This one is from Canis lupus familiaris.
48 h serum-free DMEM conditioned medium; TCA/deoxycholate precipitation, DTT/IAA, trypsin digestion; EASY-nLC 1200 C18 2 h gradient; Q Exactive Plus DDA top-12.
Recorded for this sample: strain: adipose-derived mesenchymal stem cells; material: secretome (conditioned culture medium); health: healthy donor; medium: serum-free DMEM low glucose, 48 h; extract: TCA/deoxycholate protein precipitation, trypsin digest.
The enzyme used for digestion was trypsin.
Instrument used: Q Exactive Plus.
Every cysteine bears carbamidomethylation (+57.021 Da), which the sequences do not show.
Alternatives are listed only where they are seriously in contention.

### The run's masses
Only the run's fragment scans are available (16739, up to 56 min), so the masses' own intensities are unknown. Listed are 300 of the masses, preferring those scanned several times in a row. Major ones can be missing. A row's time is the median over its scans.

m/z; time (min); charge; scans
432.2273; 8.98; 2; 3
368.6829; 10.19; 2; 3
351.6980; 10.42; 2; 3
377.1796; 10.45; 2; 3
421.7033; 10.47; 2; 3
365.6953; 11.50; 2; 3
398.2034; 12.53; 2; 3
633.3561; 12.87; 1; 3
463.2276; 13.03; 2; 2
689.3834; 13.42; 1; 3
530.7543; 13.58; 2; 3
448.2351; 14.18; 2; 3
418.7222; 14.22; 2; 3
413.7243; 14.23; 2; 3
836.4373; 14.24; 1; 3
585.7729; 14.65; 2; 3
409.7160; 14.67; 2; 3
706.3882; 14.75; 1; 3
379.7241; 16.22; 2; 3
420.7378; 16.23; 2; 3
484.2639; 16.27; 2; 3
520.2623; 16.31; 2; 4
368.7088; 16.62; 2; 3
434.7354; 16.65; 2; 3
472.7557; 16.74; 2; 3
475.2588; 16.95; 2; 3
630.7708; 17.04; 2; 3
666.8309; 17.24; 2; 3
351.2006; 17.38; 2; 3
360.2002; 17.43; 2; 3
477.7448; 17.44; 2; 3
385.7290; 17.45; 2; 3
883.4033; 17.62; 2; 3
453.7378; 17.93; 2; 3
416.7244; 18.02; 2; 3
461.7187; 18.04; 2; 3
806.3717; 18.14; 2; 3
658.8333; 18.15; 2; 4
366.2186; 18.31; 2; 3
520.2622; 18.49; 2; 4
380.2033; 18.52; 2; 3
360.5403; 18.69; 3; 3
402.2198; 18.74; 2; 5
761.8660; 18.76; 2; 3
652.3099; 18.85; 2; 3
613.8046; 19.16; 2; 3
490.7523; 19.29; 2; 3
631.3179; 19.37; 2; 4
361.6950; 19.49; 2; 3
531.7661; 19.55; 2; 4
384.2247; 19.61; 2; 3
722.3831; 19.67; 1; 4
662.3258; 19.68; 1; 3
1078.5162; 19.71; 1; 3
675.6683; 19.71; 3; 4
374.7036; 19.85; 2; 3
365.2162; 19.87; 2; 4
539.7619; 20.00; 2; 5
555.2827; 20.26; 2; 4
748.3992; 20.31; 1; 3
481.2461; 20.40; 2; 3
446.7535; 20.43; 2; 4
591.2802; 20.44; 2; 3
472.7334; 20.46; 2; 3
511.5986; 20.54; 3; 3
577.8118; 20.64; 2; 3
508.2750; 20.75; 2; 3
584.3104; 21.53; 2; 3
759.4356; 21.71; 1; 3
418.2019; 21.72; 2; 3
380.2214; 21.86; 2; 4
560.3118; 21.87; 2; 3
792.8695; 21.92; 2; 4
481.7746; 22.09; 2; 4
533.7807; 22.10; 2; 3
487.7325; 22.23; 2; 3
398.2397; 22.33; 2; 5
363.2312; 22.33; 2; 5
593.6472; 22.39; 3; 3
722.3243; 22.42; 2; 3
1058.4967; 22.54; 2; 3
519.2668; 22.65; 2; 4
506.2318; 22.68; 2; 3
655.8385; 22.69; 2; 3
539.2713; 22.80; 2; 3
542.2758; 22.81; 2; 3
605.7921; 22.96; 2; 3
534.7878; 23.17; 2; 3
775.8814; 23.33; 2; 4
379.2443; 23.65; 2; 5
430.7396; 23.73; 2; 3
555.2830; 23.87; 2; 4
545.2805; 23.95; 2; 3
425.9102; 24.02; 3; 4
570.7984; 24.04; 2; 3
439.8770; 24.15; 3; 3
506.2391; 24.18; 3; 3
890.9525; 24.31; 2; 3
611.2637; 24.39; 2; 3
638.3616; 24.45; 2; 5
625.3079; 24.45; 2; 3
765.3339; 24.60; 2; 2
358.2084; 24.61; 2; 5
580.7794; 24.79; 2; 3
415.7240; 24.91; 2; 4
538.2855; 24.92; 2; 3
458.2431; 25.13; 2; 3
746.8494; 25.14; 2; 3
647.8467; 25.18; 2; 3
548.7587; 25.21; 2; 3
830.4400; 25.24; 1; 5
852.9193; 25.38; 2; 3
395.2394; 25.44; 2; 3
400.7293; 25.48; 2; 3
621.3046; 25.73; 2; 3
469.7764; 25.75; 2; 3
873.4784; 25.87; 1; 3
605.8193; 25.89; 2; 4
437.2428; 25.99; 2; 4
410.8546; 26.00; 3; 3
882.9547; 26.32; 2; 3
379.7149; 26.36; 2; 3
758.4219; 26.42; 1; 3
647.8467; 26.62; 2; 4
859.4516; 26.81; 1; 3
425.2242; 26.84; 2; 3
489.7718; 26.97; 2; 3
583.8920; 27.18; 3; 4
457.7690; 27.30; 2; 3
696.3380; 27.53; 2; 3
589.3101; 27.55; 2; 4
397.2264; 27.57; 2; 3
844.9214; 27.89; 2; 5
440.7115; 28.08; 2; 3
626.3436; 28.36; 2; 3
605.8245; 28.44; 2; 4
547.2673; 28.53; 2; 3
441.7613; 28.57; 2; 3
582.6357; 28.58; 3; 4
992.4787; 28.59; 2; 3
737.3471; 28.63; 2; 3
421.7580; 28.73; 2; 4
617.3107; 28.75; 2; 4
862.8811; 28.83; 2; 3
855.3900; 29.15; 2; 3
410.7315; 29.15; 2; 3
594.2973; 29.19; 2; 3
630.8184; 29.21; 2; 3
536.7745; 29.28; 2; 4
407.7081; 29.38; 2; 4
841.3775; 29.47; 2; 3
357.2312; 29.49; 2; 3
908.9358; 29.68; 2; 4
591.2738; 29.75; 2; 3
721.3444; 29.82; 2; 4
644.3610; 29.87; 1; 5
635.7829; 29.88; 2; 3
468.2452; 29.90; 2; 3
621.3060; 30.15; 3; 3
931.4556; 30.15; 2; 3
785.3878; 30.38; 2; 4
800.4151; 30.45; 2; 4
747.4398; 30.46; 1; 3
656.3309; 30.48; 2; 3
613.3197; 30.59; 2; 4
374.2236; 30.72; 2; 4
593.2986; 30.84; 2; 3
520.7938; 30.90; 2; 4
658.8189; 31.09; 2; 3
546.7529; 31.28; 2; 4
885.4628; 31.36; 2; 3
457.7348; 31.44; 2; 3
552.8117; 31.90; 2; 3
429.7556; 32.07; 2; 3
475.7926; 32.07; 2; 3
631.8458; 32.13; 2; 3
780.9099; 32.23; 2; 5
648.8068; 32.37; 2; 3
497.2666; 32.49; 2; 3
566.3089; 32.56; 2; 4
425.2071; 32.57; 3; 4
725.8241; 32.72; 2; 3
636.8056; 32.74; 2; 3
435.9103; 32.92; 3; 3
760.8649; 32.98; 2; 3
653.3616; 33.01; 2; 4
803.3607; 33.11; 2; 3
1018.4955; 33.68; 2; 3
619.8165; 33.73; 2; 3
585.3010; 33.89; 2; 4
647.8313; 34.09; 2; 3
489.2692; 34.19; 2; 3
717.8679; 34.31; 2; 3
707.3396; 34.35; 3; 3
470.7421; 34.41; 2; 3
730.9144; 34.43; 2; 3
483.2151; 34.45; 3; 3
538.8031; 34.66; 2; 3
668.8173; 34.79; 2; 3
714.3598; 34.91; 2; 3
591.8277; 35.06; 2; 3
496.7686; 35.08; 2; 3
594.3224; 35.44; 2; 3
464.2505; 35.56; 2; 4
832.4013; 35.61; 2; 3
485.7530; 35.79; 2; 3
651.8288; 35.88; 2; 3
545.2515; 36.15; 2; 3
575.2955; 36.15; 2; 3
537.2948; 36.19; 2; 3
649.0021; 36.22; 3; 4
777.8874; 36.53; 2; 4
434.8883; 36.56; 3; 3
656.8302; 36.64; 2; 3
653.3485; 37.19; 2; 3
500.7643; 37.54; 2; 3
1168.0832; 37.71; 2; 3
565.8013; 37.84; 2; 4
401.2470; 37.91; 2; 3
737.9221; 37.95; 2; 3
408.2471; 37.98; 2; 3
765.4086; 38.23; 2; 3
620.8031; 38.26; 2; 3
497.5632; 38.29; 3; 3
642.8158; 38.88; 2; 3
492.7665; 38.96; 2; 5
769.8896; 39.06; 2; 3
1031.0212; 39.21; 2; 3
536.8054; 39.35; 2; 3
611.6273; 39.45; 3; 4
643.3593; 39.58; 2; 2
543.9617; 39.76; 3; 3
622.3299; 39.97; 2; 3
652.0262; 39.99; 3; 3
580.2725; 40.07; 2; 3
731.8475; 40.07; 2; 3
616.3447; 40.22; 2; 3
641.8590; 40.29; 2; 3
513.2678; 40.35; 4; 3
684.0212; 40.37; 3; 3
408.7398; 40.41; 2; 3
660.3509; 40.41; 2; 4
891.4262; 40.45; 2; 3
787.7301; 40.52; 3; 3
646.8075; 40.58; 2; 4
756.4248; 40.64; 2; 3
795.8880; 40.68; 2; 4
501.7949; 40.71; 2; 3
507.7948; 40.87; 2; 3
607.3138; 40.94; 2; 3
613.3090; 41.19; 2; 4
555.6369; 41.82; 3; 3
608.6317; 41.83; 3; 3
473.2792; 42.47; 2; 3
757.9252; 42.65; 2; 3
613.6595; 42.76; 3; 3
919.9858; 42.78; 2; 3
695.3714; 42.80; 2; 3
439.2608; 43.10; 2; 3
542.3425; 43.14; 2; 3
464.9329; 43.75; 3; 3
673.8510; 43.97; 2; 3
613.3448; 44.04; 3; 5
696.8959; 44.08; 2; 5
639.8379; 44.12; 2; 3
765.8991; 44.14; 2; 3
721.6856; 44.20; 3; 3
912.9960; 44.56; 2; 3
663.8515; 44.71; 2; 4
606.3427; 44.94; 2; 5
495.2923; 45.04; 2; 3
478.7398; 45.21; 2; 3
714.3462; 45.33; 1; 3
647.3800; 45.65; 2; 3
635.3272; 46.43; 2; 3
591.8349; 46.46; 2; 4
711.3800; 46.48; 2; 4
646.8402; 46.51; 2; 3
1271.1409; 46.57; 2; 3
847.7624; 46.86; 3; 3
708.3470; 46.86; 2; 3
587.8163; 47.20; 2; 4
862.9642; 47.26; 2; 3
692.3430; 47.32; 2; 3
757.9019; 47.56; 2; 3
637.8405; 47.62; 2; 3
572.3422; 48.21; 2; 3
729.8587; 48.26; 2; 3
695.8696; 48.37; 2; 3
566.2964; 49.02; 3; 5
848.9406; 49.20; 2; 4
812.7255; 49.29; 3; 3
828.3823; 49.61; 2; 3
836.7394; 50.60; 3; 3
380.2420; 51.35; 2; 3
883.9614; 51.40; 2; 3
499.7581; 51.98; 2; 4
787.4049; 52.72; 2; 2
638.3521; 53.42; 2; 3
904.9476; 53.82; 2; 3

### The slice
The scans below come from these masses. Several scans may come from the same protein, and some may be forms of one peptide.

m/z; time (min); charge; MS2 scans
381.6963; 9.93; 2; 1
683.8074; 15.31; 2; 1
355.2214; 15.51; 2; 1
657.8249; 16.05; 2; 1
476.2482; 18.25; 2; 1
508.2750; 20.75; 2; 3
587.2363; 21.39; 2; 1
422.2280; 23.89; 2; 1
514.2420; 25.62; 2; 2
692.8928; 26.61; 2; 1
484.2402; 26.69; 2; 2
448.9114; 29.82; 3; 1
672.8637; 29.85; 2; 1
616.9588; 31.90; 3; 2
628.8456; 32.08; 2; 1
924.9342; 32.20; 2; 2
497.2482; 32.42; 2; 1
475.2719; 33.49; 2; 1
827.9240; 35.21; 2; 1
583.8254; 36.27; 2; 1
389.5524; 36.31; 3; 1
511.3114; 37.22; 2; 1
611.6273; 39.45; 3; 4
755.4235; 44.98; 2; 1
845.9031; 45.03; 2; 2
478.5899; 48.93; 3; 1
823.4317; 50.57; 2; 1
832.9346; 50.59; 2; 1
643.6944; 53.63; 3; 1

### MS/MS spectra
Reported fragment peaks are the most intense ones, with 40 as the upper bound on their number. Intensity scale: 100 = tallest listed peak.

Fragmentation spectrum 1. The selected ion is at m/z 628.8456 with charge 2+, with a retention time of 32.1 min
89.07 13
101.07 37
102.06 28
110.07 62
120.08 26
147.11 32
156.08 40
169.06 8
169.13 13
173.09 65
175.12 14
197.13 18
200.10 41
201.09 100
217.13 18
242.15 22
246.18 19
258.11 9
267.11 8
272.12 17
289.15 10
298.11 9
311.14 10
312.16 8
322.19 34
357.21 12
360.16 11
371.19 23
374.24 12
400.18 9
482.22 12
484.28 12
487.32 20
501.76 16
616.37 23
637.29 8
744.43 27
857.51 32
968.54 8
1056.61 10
Best candidate: AEAQLQELQVK [confident, 99%]
Protein: Myosin-9 (MYH9, Q258K2)
Fragment assignments: y(1) +K (147.11) | y(2) +V (246.18) | y(3) +Q (374.24) | y(4) +L (487.32) | y(5) +E (616.37) | y(6) +Q (744.43) | y(7) +L (857.51) | y(9) +AQ (1056.61) | b(2) +AE (201.09) | b(3) +A (272.12) | b(4) +Q (400.18) | y(3)-NH3 (357.21) | y(8)-NH3 (968.54) | y(8)-H2O 2+ (484.28) | a(2) (173.09) | internal AQ (200.10) | internal QL (242.15) | internal QE (258.11) | internal LQE (371.19) | imm. Q (101.07) | imm. E (102.06)

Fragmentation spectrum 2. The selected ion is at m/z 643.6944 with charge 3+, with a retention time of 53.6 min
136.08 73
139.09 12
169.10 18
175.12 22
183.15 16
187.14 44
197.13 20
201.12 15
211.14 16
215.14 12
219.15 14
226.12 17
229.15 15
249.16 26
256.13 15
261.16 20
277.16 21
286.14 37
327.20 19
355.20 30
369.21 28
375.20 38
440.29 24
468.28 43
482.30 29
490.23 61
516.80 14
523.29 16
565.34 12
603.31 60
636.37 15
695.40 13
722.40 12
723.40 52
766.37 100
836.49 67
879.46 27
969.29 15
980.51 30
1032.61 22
Best candidate: LPSGLPASLLTLYLDNNK [confident, 99%]
Protein: Lumican (LUM, A0A8C0SV20)
Fragment assignments: y(2) +NK (261.16) | y(3) +N (375.20) | y(4) +D (490.23) | y(5) +L (603.31) | y(6) +Y (766.37) | y(7) +L (879.46) | y(8) +T (980.51) | b(2) +LP (211.14) | b(4) +SG (355.20) | b(5) +L (468.28) | b(6) +P (565.34) | b(7) +A (636.37) | b(8) +S (723.40) | b(9) +L (836.49) | y(13)-H2O 2+ (722.40) | b(11)-H2O (1032.61) | a(2) (183.15) | a(4) (327.20) | a(5) (440.29) | a(8) (695.40) | internal PA (169.10) | internal LT-CO (187.14) | internal LT-H2O (197.13) | internal SL (201.12) | internal LT (215.14) | internal LY-CO (249.16) | internal PAS (256.13) | internal LY (277.16) | internal LPAS (369.21) | internal PASLL (482.30) | internal PSGLPA (523.29) | imm. Y (136.08)

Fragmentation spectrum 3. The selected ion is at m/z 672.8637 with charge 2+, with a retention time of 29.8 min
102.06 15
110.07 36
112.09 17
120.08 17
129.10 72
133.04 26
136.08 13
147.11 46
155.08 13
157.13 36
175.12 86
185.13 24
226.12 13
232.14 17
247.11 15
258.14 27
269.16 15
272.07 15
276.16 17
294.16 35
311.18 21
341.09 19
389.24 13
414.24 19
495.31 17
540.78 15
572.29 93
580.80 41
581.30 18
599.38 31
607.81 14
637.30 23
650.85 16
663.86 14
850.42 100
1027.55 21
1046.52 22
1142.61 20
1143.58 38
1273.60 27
Best candidate: LAPGRPFTGCIR [fairly confident, 90%]
Protein: Laminin subunit alpha-4 (A0A8C0RCM6)
Fragment assignments: y(1) +R (175.12) | y(7) (850.42) | y(10) 2+ +PGR (580.80) | b(2) +LA (185.13) | y(9)-NH3 (1046.52) | y(10)-NH3 (1143.58) | y(10)-NH3 2+ (572.29) | y(11)-NH3 2+ (607.81) | a(2) (157.13) | parent-H2O 2+ (663.86) | internal PG (155.08) | internal APG (226.12) | internal PGR (311.18) | imm. R-NH3 (112.09) | imm. F (120.08) | imm. C(cam) (133.04)

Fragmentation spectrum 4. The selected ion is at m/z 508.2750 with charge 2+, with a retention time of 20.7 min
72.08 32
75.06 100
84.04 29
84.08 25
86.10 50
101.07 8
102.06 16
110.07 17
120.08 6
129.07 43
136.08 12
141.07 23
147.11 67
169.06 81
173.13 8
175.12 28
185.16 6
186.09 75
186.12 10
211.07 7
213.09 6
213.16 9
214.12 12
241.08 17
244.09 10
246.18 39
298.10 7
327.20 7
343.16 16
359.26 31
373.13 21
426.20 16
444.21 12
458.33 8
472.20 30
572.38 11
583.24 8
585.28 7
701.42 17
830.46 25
Best candidate: no confident match

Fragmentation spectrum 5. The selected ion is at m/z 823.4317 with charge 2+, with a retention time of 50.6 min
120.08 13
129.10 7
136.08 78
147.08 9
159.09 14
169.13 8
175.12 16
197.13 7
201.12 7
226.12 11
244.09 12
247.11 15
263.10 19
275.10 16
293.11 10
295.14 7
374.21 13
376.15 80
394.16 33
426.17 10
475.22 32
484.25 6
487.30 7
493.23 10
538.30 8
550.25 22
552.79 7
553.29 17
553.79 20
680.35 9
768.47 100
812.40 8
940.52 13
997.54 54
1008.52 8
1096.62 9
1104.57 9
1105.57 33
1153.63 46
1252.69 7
Best candidate: (ac)-SYTVGVGGDPALLAQR [confident, 99%]
Protein: Syntaxin-7 (STX7, A0A8C0SKB8)
Fragment assignments: y(1) +R (175.12) | y(3) +AQ (374.21) | y(4) +L (487.30) | y(7) +PAL (768.47) | y(9) +GD (940.52) | y(10) +G (997.54) | y(11) +V (1096.62) | y(12) +G (1153.63) | y(13) +V (1252.69) | b(2) +(ac)-SY (293.11) | b(3) +T (394.16) | b(4) +V (493.23) | b(5) +G (550.25) | b(2)-H2O (275.10) | b(3)-H2O (376.15) | b(4)-H2O (475.22) | internal TV (201.12) | imm. Y (136.08)

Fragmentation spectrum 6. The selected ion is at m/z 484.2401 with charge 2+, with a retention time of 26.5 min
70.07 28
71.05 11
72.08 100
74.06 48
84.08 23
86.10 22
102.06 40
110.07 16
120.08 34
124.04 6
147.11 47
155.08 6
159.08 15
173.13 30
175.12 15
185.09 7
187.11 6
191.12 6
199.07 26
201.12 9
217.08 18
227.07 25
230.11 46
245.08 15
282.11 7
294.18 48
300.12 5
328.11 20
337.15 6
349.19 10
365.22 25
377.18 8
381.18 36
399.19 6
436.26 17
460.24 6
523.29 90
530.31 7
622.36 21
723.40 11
Best candidate: EDTVSAAFK [confident, 99%]
Protein: Lumican (LUM, A0A8C0SV20)
Fragment assignments: y(1) +K (147.11) | y(2) +F (294.18) | y(3) +A (365.22) | y(4) +A (436.26) | y(5) +S (523.29) | y(6) +V (622.36) | y(7) +T (723.40) | b(2) +ED (245.08) | b(2)-H2O (227.07) | b(3)-H2O (328.11) | a(1) (102.06) | a(2) (217.08) | internal SA (159.08) | internal TV-CO (173.13) | internal VS (187.11) | internal TV (201.12) | internal SAA (230.11) | internal SAAF (377.18) | imm. V (72.08) | imm. T (74.06) | imm. K-NH3 (84.08) | imm. F (120.08)

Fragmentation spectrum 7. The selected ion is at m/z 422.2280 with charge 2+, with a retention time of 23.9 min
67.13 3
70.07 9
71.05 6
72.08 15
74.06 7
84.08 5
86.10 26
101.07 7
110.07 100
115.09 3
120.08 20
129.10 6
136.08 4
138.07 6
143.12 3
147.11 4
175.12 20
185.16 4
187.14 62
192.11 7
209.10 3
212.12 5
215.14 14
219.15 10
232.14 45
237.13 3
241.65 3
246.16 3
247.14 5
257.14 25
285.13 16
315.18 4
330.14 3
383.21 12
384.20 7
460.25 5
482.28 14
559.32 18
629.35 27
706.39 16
Best candidate: HFVIDGR [confident, 99%]
Protein: Laminin subunit alpha-4 (A0A8C0RCM6)
Fragment assignments: y(1) +R (175.12) | y(2) +G (232.14) | y(4) +ID (460.25) | y(5) +V (559.32) | y(6) +F (706.39) | b(2) +HF (285.13) | b(3) +V (384.20) | y(3)-NH3 (330.14) | a(2) (257.14) | internal FV-CO (219.15) | internal FV (247.14) | imm. V (72.08) | imm. L/I (86.10) | imm. H (110.07) | imm. F (120.08)

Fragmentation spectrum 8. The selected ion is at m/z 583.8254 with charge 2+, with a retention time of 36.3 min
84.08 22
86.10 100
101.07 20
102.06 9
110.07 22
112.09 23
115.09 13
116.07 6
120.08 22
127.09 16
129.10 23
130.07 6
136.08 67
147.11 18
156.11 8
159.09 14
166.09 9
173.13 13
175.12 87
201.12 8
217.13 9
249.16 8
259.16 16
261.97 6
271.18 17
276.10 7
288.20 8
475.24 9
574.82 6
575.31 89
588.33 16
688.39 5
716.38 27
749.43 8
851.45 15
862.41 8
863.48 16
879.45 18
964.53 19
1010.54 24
Best candidate: RFNGLQYLR [confident, 99%]
Protein: Lumican (LUM, A0A8C0SV20)
Fragment assignments: y(1) +R (175.12) | y(2) +L (288.20) | y(6) (749.43) | y(7) +N (863.48) | y(8) +F (1010.54) | b(4) (475.24) | b(5) +L (588.33) | b(6) +Q (716.38) | b(7) +Y (879.45) | y(2)-NH3 (271.18) | b(7)-NH3 (862.41) | a(6) (688.39) | a(7) (851.45) | parent-H2O 2+ (574.82) | parent-NH3 2+ (575.31) | imm. L/I (86.10) | imm. Q (101.07) | imm. R-NH3 (112.09) | imm. F (120.08) | imm. Y (136.08)

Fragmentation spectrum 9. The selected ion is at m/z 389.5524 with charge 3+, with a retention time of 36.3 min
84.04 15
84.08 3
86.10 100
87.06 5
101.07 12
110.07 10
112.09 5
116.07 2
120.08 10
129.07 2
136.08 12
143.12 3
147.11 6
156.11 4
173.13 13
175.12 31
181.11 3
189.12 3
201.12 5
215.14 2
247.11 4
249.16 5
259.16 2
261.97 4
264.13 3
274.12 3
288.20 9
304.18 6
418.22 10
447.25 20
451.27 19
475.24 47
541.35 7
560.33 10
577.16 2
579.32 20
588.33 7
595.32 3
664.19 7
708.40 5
The same neutral mass as scan 8, at another charge and at about the same time. The peaks in common include that scan's b(4), b(5), y(1) and y(2).
Best candidate: RFNGLQYLR [confident, 99%]
Protein: Lumican (LUM, A0A8C0SV20)
Fragment assignments: y(1) +R (175.12) | y(2) +L (288.20) | y(3) +Y (451.27) | y(4) +Q (579.32) | b(2) +RF (304.18) | b(3) +N (418.22) | b(4) +G (475.24) | b(5) +L (588.33) | a(4) (447.25) | a(5) (560.33) | imm. Q-NH3 (84.04) | imm. L/I (86.10) | imm. N (87.06) | imm. Q (101.07) | imm. R-NH3 (112.09) | imm. F (120.08) | imm. Y (136.08)

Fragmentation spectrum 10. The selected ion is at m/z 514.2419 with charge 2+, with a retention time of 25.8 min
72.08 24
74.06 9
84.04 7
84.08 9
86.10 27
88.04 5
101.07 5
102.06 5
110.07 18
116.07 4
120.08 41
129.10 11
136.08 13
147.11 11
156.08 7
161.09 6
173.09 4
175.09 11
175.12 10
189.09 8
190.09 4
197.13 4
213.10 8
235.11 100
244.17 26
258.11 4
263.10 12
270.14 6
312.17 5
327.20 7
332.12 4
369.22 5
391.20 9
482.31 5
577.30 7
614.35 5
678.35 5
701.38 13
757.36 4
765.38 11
Best candidate: DFSTSVM(ox)PK [confident, 99%]
Protein: Laminin subunit alpha-4 (A0A8C0RCM6)
Fragment assignments: y(1) +K (147.11) | y(2) +P (244.17) | y(3) +M(ox) (391.20) | y(5) +SV (577.30) | y(6) +T (678.35) | y(7) +S (765.38) | b(2) +DF (263.10) | y(1)-H2O (129.10) | y(3)-CH4SO (327.20) | y(6)-CH4SO (614.35) | y(7)-CH4SO (701.38) | b(3)-H2O (332.12) | a(1) (88.04) | a(2) (235.11) | internal ST-CO (161.09) | internal ST (189.09) | imm. V (72.08) | imm. T (74.06) | imm. K-NH3 (84.08) | imm. F (120.08)

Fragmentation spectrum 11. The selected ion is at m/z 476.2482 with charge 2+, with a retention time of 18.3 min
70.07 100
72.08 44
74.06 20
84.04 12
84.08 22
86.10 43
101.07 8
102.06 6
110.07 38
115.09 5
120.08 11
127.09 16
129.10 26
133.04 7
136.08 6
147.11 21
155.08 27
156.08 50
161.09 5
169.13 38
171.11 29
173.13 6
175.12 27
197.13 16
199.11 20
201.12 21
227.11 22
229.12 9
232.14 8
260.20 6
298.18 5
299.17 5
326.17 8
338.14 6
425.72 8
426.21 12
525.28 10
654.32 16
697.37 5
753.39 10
Best candidate: TPVEVAQAH [confident, 99%]
Protein: Pyridoxal phosphate homeostasis protein (PLPBP, A0A8C0SFM2)
Fragment assignments: y(1) +H (156.08) | y(2) +A (227.11) | y(4) +AQ (426.21) | y(5) +V (525.28) | y(6) +E (654.32) | y(7) +V (753.39) | y(8) 2+ +P (425.72) | b(2) +TP (199.11) | b(3) +V (298.18) | y(3)-NH3 (338.14) | a(1) (74.06) | a(2) (171.11) | internal PV-CO (169.13) | internal PV (197.13) | internal VE-CO (201.12) | internal VE (229.12) | internal VAQ (299.17) | internal PVE (326.17) | imm. P (70.07) | imm. V (72.08) | imm. E-H2O (84.04) | imm. Q (101.07) | imm. E (102.06) | imm. H (110.07)

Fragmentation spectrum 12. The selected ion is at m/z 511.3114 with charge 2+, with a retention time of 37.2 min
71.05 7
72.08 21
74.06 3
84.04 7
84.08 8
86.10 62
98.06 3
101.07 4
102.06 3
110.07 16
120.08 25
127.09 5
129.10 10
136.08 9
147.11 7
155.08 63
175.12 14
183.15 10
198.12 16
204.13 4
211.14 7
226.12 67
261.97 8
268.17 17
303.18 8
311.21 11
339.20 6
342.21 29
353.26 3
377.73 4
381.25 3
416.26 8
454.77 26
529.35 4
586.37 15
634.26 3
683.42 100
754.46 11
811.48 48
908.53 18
Best candidate: no peptide assigned

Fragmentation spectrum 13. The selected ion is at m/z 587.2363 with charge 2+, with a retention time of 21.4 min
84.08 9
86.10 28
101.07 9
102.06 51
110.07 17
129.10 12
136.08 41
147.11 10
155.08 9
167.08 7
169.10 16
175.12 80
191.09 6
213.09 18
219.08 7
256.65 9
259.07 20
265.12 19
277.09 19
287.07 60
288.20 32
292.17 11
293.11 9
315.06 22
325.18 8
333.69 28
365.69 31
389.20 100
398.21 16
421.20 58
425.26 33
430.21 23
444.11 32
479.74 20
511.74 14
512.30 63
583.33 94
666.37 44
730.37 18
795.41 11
Best candidate: no reliable match

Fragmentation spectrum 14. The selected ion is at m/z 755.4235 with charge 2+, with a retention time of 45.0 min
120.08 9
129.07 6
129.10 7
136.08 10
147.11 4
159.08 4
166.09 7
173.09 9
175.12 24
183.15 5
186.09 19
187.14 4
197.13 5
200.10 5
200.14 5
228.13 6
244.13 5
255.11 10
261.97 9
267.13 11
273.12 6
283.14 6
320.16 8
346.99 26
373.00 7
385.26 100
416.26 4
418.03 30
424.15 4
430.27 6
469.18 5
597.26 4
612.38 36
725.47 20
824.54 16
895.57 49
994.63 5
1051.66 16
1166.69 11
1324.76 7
Best candidate: GQSADGVAVIPVLQR [confident, 99%]
Protein: ADP-sugar pyrophosphatase (NUDT5, A0A8C0QG64)
Fragment assignments: y(1) +R (175.12) | y(3) +LQ (416.26) | y(5) +PV (612.38) | y(6) +I (725.47) | y(7) +V (824.54) | y(8) +A (895.57) | y(9) +V (994.63) | y(10) +G (1051.66) | y(11) +D (1166.69) | y(13) +SA (1324.76) | b(2) +GQ (186.09) | b(3) +S (273.12) | b(3)-H2O (255.11) | b(7)-H2O (597.26) | internal SA (159.08) | internal PV (197.13) | internal GVA (228.13)

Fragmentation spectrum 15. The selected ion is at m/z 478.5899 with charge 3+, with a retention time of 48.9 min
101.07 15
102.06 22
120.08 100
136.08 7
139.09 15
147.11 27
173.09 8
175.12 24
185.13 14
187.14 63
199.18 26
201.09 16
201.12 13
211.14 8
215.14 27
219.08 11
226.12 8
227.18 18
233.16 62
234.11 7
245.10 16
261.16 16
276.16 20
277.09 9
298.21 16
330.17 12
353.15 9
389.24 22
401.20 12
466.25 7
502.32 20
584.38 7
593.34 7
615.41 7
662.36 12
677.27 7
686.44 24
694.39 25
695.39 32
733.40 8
Best candidate: TLDAM(ox)EAALLLEK [confident, 99%]
Protein: Ferritin light chain (FTL, Q53VB8)
Fragment assignments: y(1) +K (147.11) | y(2) +E (276.16) | y(3) +L (389.24) | y(4) +L (502.32) | y(5) +L (615.41) | y(6) +A (686.44) | b(2) +TL (215.14) | b(3) +D (330.17) | b(4) +A (401.20) | b(6) +M(ox)E (677.27) | a(2) (187.14) | internal ALL (298.21) | imm. E (102.06)

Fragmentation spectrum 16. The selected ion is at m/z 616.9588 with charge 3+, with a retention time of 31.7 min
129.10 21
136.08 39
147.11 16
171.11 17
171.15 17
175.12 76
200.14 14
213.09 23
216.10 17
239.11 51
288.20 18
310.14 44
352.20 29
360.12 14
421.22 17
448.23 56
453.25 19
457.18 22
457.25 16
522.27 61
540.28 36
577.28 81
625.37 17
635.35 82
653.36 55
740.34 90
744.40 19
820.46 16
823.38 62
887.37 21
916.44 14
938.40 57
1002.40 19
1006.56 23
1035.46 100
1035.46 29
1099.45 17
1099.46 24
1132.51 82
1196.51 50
Best candidate: LTHTSLPPDM(ox)YECLR [confident, 99%]
Protein: Lumican (LUM, A0A8C0SV20)
Fragment assignments: y(1) +R (175.12) | y(2) +L (288.20) | y(3) +C (448.23) | y(4) +E (577.28) | y(5) +Y (740.34) | y(6) +M(ox) (887.37) | y(7) +D (1002.40) | y(8) +P (1099.46) | y(9) +P (1196.51) | b(3) +LTH (352.20) | b(4) +T (453.25) | b(5) +S (540.28) | b(6) +L (653.36) | y(6)-CH4SO (823.38) | y(7)-CH4SO (938.40) | y(8)-CH4SO (1035.46) | y(9)-CH4SO (1132.51) | b(5)-H2O (522.27) | b(6)-H2O (635.35) | a(6) (625.37) | internal PD (213.09) | internal TH (239.11) | internal PDM(ox) (360.12) | internal PPDM(ox) (457.18) | imm. Y (136.08)

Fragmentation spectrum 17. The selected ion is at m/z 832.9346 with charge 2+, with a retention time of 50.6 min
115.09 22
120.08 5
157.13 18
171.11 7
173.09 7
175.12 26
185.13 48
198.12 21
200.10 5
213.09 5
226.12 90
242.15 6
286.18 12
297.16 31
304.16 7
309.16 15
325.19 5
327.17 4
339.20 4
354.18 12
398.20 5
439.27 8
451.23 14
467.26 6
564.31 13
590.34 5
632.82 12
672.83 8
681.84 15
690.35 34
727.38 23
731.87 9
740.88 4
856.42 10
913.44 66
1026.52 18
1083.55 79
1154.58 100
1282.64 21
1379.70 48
Best candidate: LATPQAGLGEYLFER [confident, 99%]
Protein: Ferritin light chain (FTL, Q53VB8)
Fragment assignments: y(1) +R (175.12) | y(2) +E (304.16) | y(3) +F (451.23) | y(4) +L (564.31) | y(5) +Y (727.38) | y(6) +E (856.42) | y(7) +G (913.44) | y(8) +L (1026.52) | y(9) +G (1083.55) | y(10) +A (1154.58) | y(11) +Q (1282.64) | y(12) +P (1379.70) | y(12) 2+ (690.35) | y(13) 2+ +T (740.88) | b(2) +LA (185.13) | b(3) +T (286.18) | y(11)-H2O 2+ (632.82) | y(12)-NH3 2+ (681.84) | y(13)-H2O 2+ (731.87) | a(2) (157.13) | internal GL (171.11) | internal AT (173.09) | internal PQ-CO (198.12) | internal QA (200.10) | internal PQ (226.12) | internal AGL (242.15) | internal PQA (297.16) | internal TPQ-H2O (309.16) | internal TPQ (327.17) | internal PQAG (354.18) | internal ATPQ (398.20) | internal PQAGL (467.26) | imm. F (120.08)

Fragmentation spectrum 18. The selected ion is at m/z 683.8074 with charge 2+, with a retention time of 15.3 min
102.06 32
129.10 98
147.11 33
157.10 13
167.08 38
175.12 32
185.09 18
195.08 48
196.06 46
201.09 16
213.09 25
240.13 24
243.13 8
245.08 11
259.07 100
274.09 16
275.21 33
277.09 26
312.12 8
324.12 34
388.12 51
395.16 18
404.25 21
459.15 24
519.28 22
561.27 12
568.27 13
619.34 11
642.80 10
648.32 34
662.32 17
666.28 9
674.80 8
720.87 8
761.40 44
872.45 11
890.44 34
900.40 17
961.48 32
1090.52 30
Best candidate: EM(ox)EAELEDEKK [confident, 99%]
Protein: Myosin-9 (MYH9, Q258K2)
Fragment assignments: y(1) +K (147.11) | y(2) +K (275.21) | y(3) +E (404.25) | y(4) +D (519.28) | y(5) +E (648.32) | y(6) +L (761.40) | y(7) +E (890.44) | y(8) +A (961.48) | y(9) +E (1090.52) | b(2) +EM(ox) (277.09) | y(1)-H2O (129.10) | b(2)-CH4SO (213.09) | b(2)-H2O (259.07) | b(3)-H2O (388.12) | b(4)-H2O (459.15) | a(1) (102.06) | parent-H2O 2+ (674.80) | internal EA (201.09) | internal EL (243.13) | internal ED (245.08)

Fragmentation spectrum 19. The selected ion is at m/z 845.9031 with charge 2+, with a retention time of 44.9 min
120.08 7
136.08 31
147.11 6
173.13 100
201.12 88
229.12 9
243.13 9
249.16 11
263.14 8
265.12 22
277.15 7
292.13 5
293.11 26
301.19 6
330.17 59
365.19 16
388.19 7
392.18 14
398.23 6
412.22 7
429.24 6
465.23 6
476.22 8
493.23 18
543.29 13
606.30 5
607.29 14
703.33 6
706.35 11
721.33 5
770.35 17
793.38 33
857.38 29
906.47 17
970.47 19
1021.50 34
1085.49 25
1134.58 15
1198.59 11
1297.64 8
Best candidate: SLEYLDLSYNQM(ox)AK [confident, 99%]
Protein: Lumican (LUM, A0A8C0SV20)
Fragment assignments: y(1) +K (147.11) | y(3) +M(ox)A (365.19) | y(5) +NQ (607.29) | y(6) +Y (770.35) | y(7) +S (857.38) | y(8) +L (970.47) | y(9) +D (1085.49) | y(10) +L (1198.59) | b(2) +SL (201.12) | b(3) +E (330.17) | b(4) +Y (493.23) | b(5) +L (606.30) | b(6) +D (721.33) | y(3)-CH4SO (301.19) | y(4)-CH4SO (429.24) | y(4)-NH3 (476.22) | y(5)-CH4SO (543.29) | y(6)-CH4SO (706.35) | y(8)-CH4SO (906.47) | y(9)-CH4SO (1021.50) | y(10)-CH4SO (1134.58) | y(11)-CH4SO (1297.64) | y(13)-H2O 2+ (793.38) | b(6)-H2O (703.33) | a(2) (173.13) | a(4) (465.23) | internal LD (229.12) | internal LE (243.13) | internal YL-CO (249.16) | internal EY-CO (265.12) | internal YL (277.15) | internal EY (293.11) | internal YLD (392.18) | imm. Y (136.08)

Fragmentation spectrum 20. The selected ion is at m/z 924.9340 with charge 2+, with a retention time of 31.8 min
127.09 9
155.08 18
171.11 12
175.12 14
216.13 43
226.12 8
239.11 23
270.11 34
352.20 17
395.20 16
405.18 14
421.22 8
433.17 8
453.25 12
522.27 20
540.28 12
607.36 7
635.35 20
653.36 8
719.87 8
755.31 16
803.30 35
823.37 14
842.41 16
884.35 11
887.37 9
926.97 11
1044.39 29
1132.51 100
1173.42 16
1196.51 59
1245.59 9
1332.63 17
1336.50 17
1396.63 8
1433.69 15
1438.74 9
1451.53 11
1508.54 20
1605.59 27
The same neutral mass as scan 16, in a different charge state and at about the same time. The peaks in common include that scan's b(3), b(4), b(5), b(6), y(1), y(6) and y(9).
Best candidate: LTHTSLPPDM(ox)YECLR [fairly confident, 90%]
Protein: Lumican (LUM, A0A8C0SV20)
Fragment assignments: y(1) +R (175.12) | y(6) (887.37) | y(9) +PPD (1196.51) | y(11) +SL (1396.63) | b(3) +LTH (352.20) | b(4) +T (453.25) | b(5) +S (540.28) | b(6) +L (653.36) | y(6)-CH4SO (823.37) | y(9)-CH4SO (1132.51) | y(10)-CH4SO (1245.59) | y(11)-CH4SO (1332.63) | b(5)-H2O (522.27) | b(6)-H2O (635.35)

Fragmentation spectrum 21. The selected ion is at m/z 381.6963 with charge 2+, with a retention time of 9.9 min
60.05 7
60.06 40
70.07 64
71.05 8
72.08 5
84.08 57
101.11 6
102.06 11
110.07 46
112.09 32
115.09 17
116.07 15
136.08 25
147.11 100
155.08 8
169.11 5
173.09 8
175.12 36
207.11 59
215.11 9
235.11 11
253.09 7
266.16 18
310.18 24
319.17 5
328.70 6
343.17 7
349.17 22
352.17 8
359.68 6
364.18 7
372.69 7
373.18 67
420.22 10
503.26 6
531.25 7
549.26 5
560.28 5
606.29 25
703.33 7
Best candidate: RGETSGR [confident, 99%]
Protein: Adenylate kinase isoenzyme 1 (AK1, A0A8C0N8N8)
Fragment assignments: y(1) +R (175.12) | y(3) +SG (319.17) | y(4) +T (420.22) | y(5) +E (549.26) | y(6) +G (606.29) | b(3) +RGE (343.17) | b(5) +TS (531.25) | y(2)-NH3 (215.11) | a(5) (503.26) | parent-H2O 2+ (372.69) | parent-NH3 2+ (373.18) | imm. S (60.05) | imm. E (102.06) | imm. R-NH3 (112.09)

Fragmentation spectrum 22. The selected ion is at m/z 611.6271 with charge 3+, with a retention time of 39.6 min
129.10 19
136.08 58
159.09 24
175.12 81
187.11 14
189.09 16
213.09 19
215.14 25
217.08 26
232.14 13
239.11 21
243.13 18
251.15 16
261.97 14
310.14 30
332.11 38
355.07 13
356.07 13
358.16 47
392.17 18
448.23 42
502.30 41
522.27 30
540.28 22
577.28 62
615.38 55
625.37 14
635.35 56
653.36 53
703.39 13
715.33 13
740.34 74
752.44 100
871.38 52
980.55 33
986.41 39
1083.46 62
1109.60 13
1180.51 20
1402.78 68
Compared with scan 20, the neutral mass is about 15.99 Da lighter. Recurring here: that scan's b(5), b(6) and y(1). Moved by the same mass: scan 20's y(6) to 871.38, y(9) to 1180.51.
Best candidate: LTHTSLPPDMYECLR [confident, 99%]
Protein: Lumican (LUM, A0A8C0SV20)
Fragment assignments: y(1) +R (175.12) | y(3) +CL (448.23) | y(4) +E (577.28) | y(5) +Y (740.34) | y(6) +M (871.38) | y(7) +D (986.41) | y(8) +P (1083.46) | y(9) +P (1180.51) | b(2) +LT (215.14) | b(5) +HTS (540.28) | b(6) +L (653.36) | b(5)-H2O (522.27) | b(6)-H2O (635.35) | a(6) (625.37) | internal TS (189.09) | internal PD (213.09) | internal TH (239.11) | imm. Y (136.08)

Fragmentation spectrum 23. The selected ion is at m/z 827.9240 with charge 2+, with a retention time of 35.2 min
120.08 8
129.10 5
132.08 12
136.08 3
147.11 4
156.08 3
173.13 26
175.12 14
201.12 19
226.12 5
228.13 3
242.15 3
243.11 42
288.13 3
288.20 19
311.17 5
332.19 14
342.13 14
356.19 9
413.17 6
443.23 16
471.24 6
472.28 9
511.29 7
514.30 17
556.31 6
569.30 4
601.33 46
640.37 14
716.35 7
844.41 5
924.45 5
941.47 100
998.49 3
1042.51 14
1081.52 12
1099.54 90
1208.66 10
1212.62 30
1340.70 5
Best candidate: SLNQLGTPQDSPELR [confident, 99%]
Protein: Syntaxin-7 (STX7, A0A8C0SKB8)
Fragment assignments: y(1) +R (175.12) | y(2) +L (288.20) | y(4) +PE (514.30) | y(5) +S (601.33) | y(6) +D (716.35) | y(7) +Q (844.41) | y(8) +P (941.47) | y(8) 2+ (471.24) | y(9) +T (1042.51) | y(10) +G (1099.54) | y(11) +L (1212.62) | y(12) +Q (1340.70) | b(2) +SL (201.12) | b(4) +NQ (443.23) | b(5) +L (556.31) | y(8)-NH3 (924.45) | y(10)-H2O (1081.52) | a(2) (173.13) | internal PQ (226.12) | internal LN (228.13) | internal QL (242.15) | internal NQ (243.11) | internal LNQ (356.19)

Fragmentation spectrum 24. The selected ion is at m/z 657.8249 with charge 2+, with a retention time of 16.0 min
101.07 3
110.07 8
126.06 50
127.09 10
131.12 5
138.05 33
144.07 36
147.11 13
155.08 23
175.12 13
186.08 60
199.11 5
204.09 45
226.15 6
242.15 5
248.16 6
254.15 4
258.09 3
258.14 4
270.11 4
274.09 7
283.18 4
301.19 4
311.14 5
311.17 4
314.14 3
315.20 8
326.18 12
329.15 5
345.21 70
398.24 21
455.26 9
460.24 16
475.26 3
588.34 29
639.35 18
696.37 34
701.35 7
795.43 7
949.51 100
Best candidate: no reliable match

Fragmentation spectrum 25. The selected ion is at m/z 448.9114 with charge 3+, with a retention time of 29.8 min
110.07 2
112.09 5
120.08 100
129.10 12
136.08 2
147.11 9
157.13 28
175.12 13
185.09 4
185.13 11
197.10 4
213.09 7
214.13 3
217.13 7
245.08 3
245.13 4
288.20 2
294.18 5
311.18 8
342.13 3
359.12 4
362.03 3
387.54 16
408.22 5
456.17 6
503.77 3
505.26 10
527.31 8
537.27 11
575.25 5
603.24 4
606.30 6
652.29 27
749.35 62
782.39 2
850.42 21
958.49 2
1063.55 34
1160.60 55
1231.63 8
Same neutral mass as scan 3, at another charge and at about the same time. Shared peaks include scan 3's b(2), y(1) and y(7).
Best candidate: LAPGRPFTGCIR [confident, 99%]
Protein: Laminin subunit alpha-4 (A0A8C0RCM6)
Fragment assignments: y(1) +R (175.12) | y(2) +I (288.20) | y(4) +GC (505.26) | y(5) +T (606.30) | y(7) +PF (850.42) | y(8) 2+ +R (503.77) | y(9) +G (1063.55) | y(10) +P (1160.60) | y(10) 3+ (387.54) | y(11) +A (1231.63) | b(2) +LA (185.13) | a(2) (157.13) | internal GR (214.13) | internal PF-CO (217.13) | internal PF (245.13) | internal PGR (311.18) | imm. R-NH3 (112.09) | imm. F (120.08)

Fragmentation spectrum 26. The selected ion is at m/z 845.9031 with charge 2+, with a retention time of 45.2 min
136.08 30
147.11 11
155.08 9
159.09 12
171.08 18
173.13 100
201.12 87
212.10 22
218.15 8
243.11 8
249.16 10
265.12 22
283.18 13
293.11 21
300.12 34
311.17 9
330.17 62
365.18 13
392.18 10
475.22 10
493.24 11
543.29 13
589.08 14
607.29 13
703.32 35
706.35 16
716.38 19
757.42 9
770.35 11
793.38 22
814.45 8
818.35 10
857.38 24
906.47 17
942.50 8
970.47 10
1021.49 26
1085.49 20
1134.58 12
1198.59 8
Same precursor as scan 19 and at about the same time. Recurring here: scan 19's y(1), y(3), y(5), y(6), y(7), y(8), y(9) and y(10).
Best candidate: SLEYLDLSYNQM(ox)AK [confident, 99%]
Protein: Lumican (LUM, A0A8C0SV20)
Fragment assignments: y(1) +K (147.11) | y(2) +A (218.15) | y(3) +M(ox) (365.18) | y(4) +Q (493.24) | y(5) +N (607.29) | y(6) +Y (770.35) | y(7) +S (857.38) | y(8) +L (970.47) | y(9) +D (1085.49) | y(10) +L (1198.59) | b(2) +SL (201.12) | b(3) +E (330.17) | y(5)-CH4SO (543.29) | y(6)-CH4SO (706.35) | y(8)-CH4SO (906.47) | y(9)-CH4SO (1021.49) | y(10)-CH4SO (1134.58) | y(13)-H2O 2+ (793.38) | b(4)-H2O (475.22) | a(2) (173.13) | internal NQ (243.11) | internal EY-CO (265.12) | internal EY (293.11) | internal YLD (392.18) | imm. Y (136.08)

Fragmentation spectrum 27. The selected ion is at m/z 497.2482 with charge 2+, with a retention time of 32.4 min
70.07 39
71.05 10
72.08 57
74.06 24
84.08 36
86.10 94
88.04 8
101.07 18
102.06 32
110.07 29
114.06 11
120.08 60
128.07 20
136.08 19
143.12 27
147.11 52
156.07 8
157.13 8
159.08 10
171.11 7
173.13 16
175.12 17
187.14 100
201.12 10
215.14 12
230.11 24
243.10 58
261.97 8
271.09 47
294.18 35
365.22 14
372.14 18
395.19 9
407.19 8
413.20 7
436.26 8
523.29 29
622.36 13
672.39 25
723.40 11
Against scan 6, this peptide measures about 26.02 Da heavier. Recurring here: that scan's y(1), y(2), y(3), y(4), y(5), y(6) and y(7). Shifted by that mass: scan 6's b(2) to 271.09.
Best candidate: (+26)-EDTVSAAFK [fairly confident, 90%]
Protein: Lumican (LUM, A0A8C0SV20)
Fragment assignments: y(1) +K (147.11) | y(2) +F (294.18) | y(3) +A (365.22) | y(4) +A (436.26) | y(5) +S (523.29) | y(6) +V (622.36) | y(7) +T (723.40) | b(1) +(+26)-E (156.07) | b(2) +D (271.09) | b(3) +T (372.14) | a(1) (128.07) | a(2) (243.10) | internal SA (159.08) | internal TV-CO (173.13) | internal TV (201.12) | internal SAA (230.11) | imm. V (72.08) | imm. T (74.06) | imm. K-NH3 (84.08) | imm. D (88.04) | imm. E (102.06) | imm. F (120.08)

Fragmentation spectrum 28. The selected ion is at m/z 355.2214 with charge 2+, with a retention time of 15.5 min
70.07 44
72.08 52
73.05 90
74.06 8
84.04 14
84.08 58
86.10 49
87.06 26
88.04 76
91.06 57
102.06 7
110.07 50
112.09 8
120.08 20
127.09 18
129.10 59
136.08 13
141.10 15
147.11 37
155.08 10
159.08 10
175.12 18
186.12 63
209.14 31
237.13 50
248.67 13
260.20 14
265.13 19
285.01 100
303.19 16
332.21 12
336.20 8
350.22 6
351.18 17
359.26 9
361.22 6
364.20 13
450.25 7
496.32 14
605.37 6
Best candidate: unknown

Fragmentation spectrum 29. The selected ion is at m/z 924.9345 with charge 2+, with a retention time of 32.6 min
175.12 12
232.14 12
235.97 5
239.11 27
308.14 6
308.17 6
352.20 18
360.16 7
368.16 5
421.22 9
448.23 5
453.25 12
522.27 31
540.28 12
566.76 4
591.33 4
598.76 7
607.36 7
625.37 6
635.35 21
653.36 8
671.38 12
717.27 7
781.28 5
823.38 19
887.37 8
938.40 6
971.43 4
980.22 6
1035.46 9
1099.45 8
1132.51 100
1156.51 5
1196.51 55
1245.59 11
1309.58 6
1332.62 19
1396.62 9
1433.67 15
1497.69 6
Same neutral mass as scan 16, at another charge. Shared peaks include that scan's b(4), b(5), b(6), y(1), y(3), y(6), y(8) and y(9).
Best candidate: LTHTSLPPDM(ox)YECLR [confident, 99%]
Protein: Lumican (LUM, A0A8C0SV20)
Fragment assignments: y(1) +R (175.12) | y(3) +CL (448.23) | y(6) +M(ox)YE (887.37) | y(8) +PD (1099.45) | y(9) +P (1196.51) | y(9) 2+ (598.76) | y(10) +L (1309.58) | y(11) +S (1396.62) | y(12) +T (1497.69) | b(3) +LTH (352.20) | b(4) +T (453.25) | b(5) +S (540.28) | b(6) +L (653.36) | y(6)-CH4SO (823.38) | y(7)-CH4SO (938.40) | y(8)-CH4SO (1035.46) | y(9)-CH4SO (1132.51) | y(9)-CH4SO 2+ (566.76) | y(10)-CH4SO (1245.59) | y(11)-CH4SO (1332.62) | y(12)-CH4SO (1433.67) | b(5)-H2O (522.27) | b(6)-H2O (635.35) | a(6) (625.37) | internal TH (239.11)

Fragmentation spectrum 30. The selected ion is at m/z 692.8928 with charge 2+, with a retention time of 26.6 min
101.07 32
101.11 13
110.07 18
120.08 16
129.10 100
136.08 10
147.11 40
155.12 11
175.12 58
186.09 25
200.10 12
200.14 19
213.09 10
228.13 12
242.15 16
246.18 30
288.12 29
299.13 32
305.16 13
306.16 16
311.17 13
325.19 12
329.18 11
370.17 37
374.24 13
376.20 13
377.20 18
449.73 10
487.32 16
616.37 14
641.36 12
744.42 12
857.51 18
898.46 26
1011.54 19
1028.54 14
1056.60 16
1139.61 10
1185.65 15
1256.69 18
Relative to scan 1, the neutral mass is about 128.09 Da heavier. Shared peaks include that scan's y(1), y(2), y(3), y(4), y(5), y(6), y(7) and y(9). Moved by the same mass: scan 1's b(2) to 329.18 (b(3) here).
Best candidate: KAEAQLQELQVK [confident, 99%]
Protein: Myosin-9 (MYH9, Q258K2)
Fragment assignments: y(1) +K (147.11) | y(2) +V (246.18) | y(3) +Q (374.24) | y(4) +L (487.32) | y(5) +E (616.37) | y(6) +Q (744.42) | y(7) +L (857.51) | y(9) +AQ (1056.60) | y(10) +E (1185.65) | y(11) +A (1256.69) | b(2) +KA (200.14) | b(3) +E (329.18) | b(6) +AQL (641.36) | b(8) +QE (898.46) | b(8) 2+ (449.73) | b(9) +L (1011.54) | b(10) +Q (1139.61) | y(1)-H2O (129.10) | b(3)-H2O (311.17) | a(1) (101.11) | imm. Q (101.07)

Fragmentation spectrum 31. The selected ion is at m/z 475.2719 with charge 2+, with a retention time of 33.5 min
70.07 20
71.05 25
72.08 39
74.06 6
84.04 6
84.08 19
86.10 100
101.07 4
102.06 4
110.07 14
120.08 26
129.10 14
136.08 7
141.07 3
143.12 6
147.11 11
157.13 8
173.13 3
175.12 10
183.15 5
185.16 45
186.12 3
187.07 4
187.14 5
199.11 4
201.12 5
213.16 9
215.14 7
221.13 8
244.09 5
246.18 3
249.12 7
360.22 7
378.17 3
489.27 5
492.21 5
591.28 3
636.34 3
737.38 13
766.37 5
Best candidate: LVTFENVK [confident, 99%]
Protein: Protein transport protein Sec31A (SEC31A, A0A8C0Z5D1)
Fragment assignments: y(1) +K (147.11) | y(2) +V (246.18) | y(3) +N (360.22) | y(4) +E (489.27) | y(5) +F (636.34) | y(6) +T (737.38) | b(2) +LV (213.16) | y(1)-H2O (129.10) | a(2) (185.16) | internal VT-CO (173.13) | internal VT (201.12) | internal TF-CO (221.13) | internal EN (244.09) | internal TF (249.12) | internal TFE (378.17) | internal TFEN (492.21) | imm. V (72.08) | imm. T (74.06) | imm. E-H2O (84.04) | imm. K-NH3 (84.08) | imm. L/I (86.10) | imm. E (102.06) | imm. F (120.08)

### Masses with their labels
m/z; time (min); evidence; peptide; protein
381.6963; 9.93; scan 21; RGETSGR; AK1
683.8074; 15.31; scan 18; EM(ox)EAELEDEKK; MYH9
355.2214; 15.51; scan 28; no label; -
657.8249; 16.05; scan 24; no label; -
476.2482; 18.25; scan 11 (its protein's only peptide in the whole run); TPVEVAQAH; PLPBP (rests on one peptide)
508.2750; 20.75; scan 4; no label; -
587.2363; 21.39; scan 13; no label; -
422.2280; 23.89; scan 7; HFVIDGR; Laminin subunit alpha-4 (A0A8C0RCM6)
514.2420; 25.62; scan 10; DFSTSVM(ox)PK; Laminin subunit alpha-4 (A0A8C0RCM6)
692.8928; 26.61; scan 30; KAEAQLQELQVK; MYH9
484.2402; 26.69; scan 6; EDTVSAAFK; LUM
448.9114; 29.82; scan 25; LAPGRPFTGCIR; Laminin subunit alpha-4 (A0A8C0RCM6)
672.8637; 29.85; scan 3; LAPGRPFTGCIR; Laminin subunit alpha-4 (A0A8C0RCM6)
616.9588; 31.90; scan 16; LTHTSLPPDM(ox)YECLR; LUM
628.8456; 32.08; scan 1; AEAQLQELQVK; MYH9
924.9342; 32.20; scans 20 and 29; LTHTSLPPDM(ox)YECLR; LUM
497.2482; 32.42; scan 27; (+26)-EDTVSAAFK; LUM
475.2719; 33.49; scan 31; LVTFENVK; SEC31A
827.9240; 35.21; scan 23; SLNQLGTPQDSPELR; STX7
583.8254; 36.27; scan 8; RFNGLQYLR; LUM
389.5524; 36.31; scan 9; RFNGLQYLR; LUM
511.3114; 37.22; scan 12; no label; -
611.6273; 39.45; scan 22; LTHTSLPPDMYECLR; LUM
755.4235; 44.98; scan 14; GQSADGVAVIPVLQR; NUDT5
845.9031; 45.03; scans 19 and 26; SLEYLDLSYNQM(ox)AK; LUM
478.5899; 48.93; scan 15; TLDAM(ox)EAALLLEK; FTL
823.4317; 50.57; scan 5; (ac)-SYTVGVGGDPALLAQR; STX7
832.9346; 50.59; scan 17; LATPQAGLGEYLFER; FTL
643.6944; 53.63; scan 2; LPSGLPASLLTLYLDNNK; LUM

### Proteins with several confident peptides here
- Scans 1, 18 and 30: 3 peptides of Myosin-9 (MYH9, Q258K2). These scans cover residues 1249-1260 and 1593-1603 of its 1960 residues.
- Scans 2, 6, 8, 9, 16, 19, 20, 22, 26, 27 and 29: 5 peptides of Lumican (LUM, A0A8C0SV20). These scans cover residues 173-181, 185-216, 227-235 and 316-330 of its 338 residues.
- Scans 3, 7, 10 and 25: 3 peptides of Laminin subunit alpha-4 (A0A8C0RCM6). These scans cover residues 1781-1789 and 1849-1867 of its 1889 residues.
- Scans 5 and 23: 2 peptides of Syntaxin-7 (STX7, A0A8C0SKB8). These scans cover residues 2-17 and 35-49 of its 288 residues.
- Scans 15 and 17: 2 peptides of Ferritin light chain (FTL, Q53VB8). These scans cover residues 93-105 and 155-169 of its 175 residues.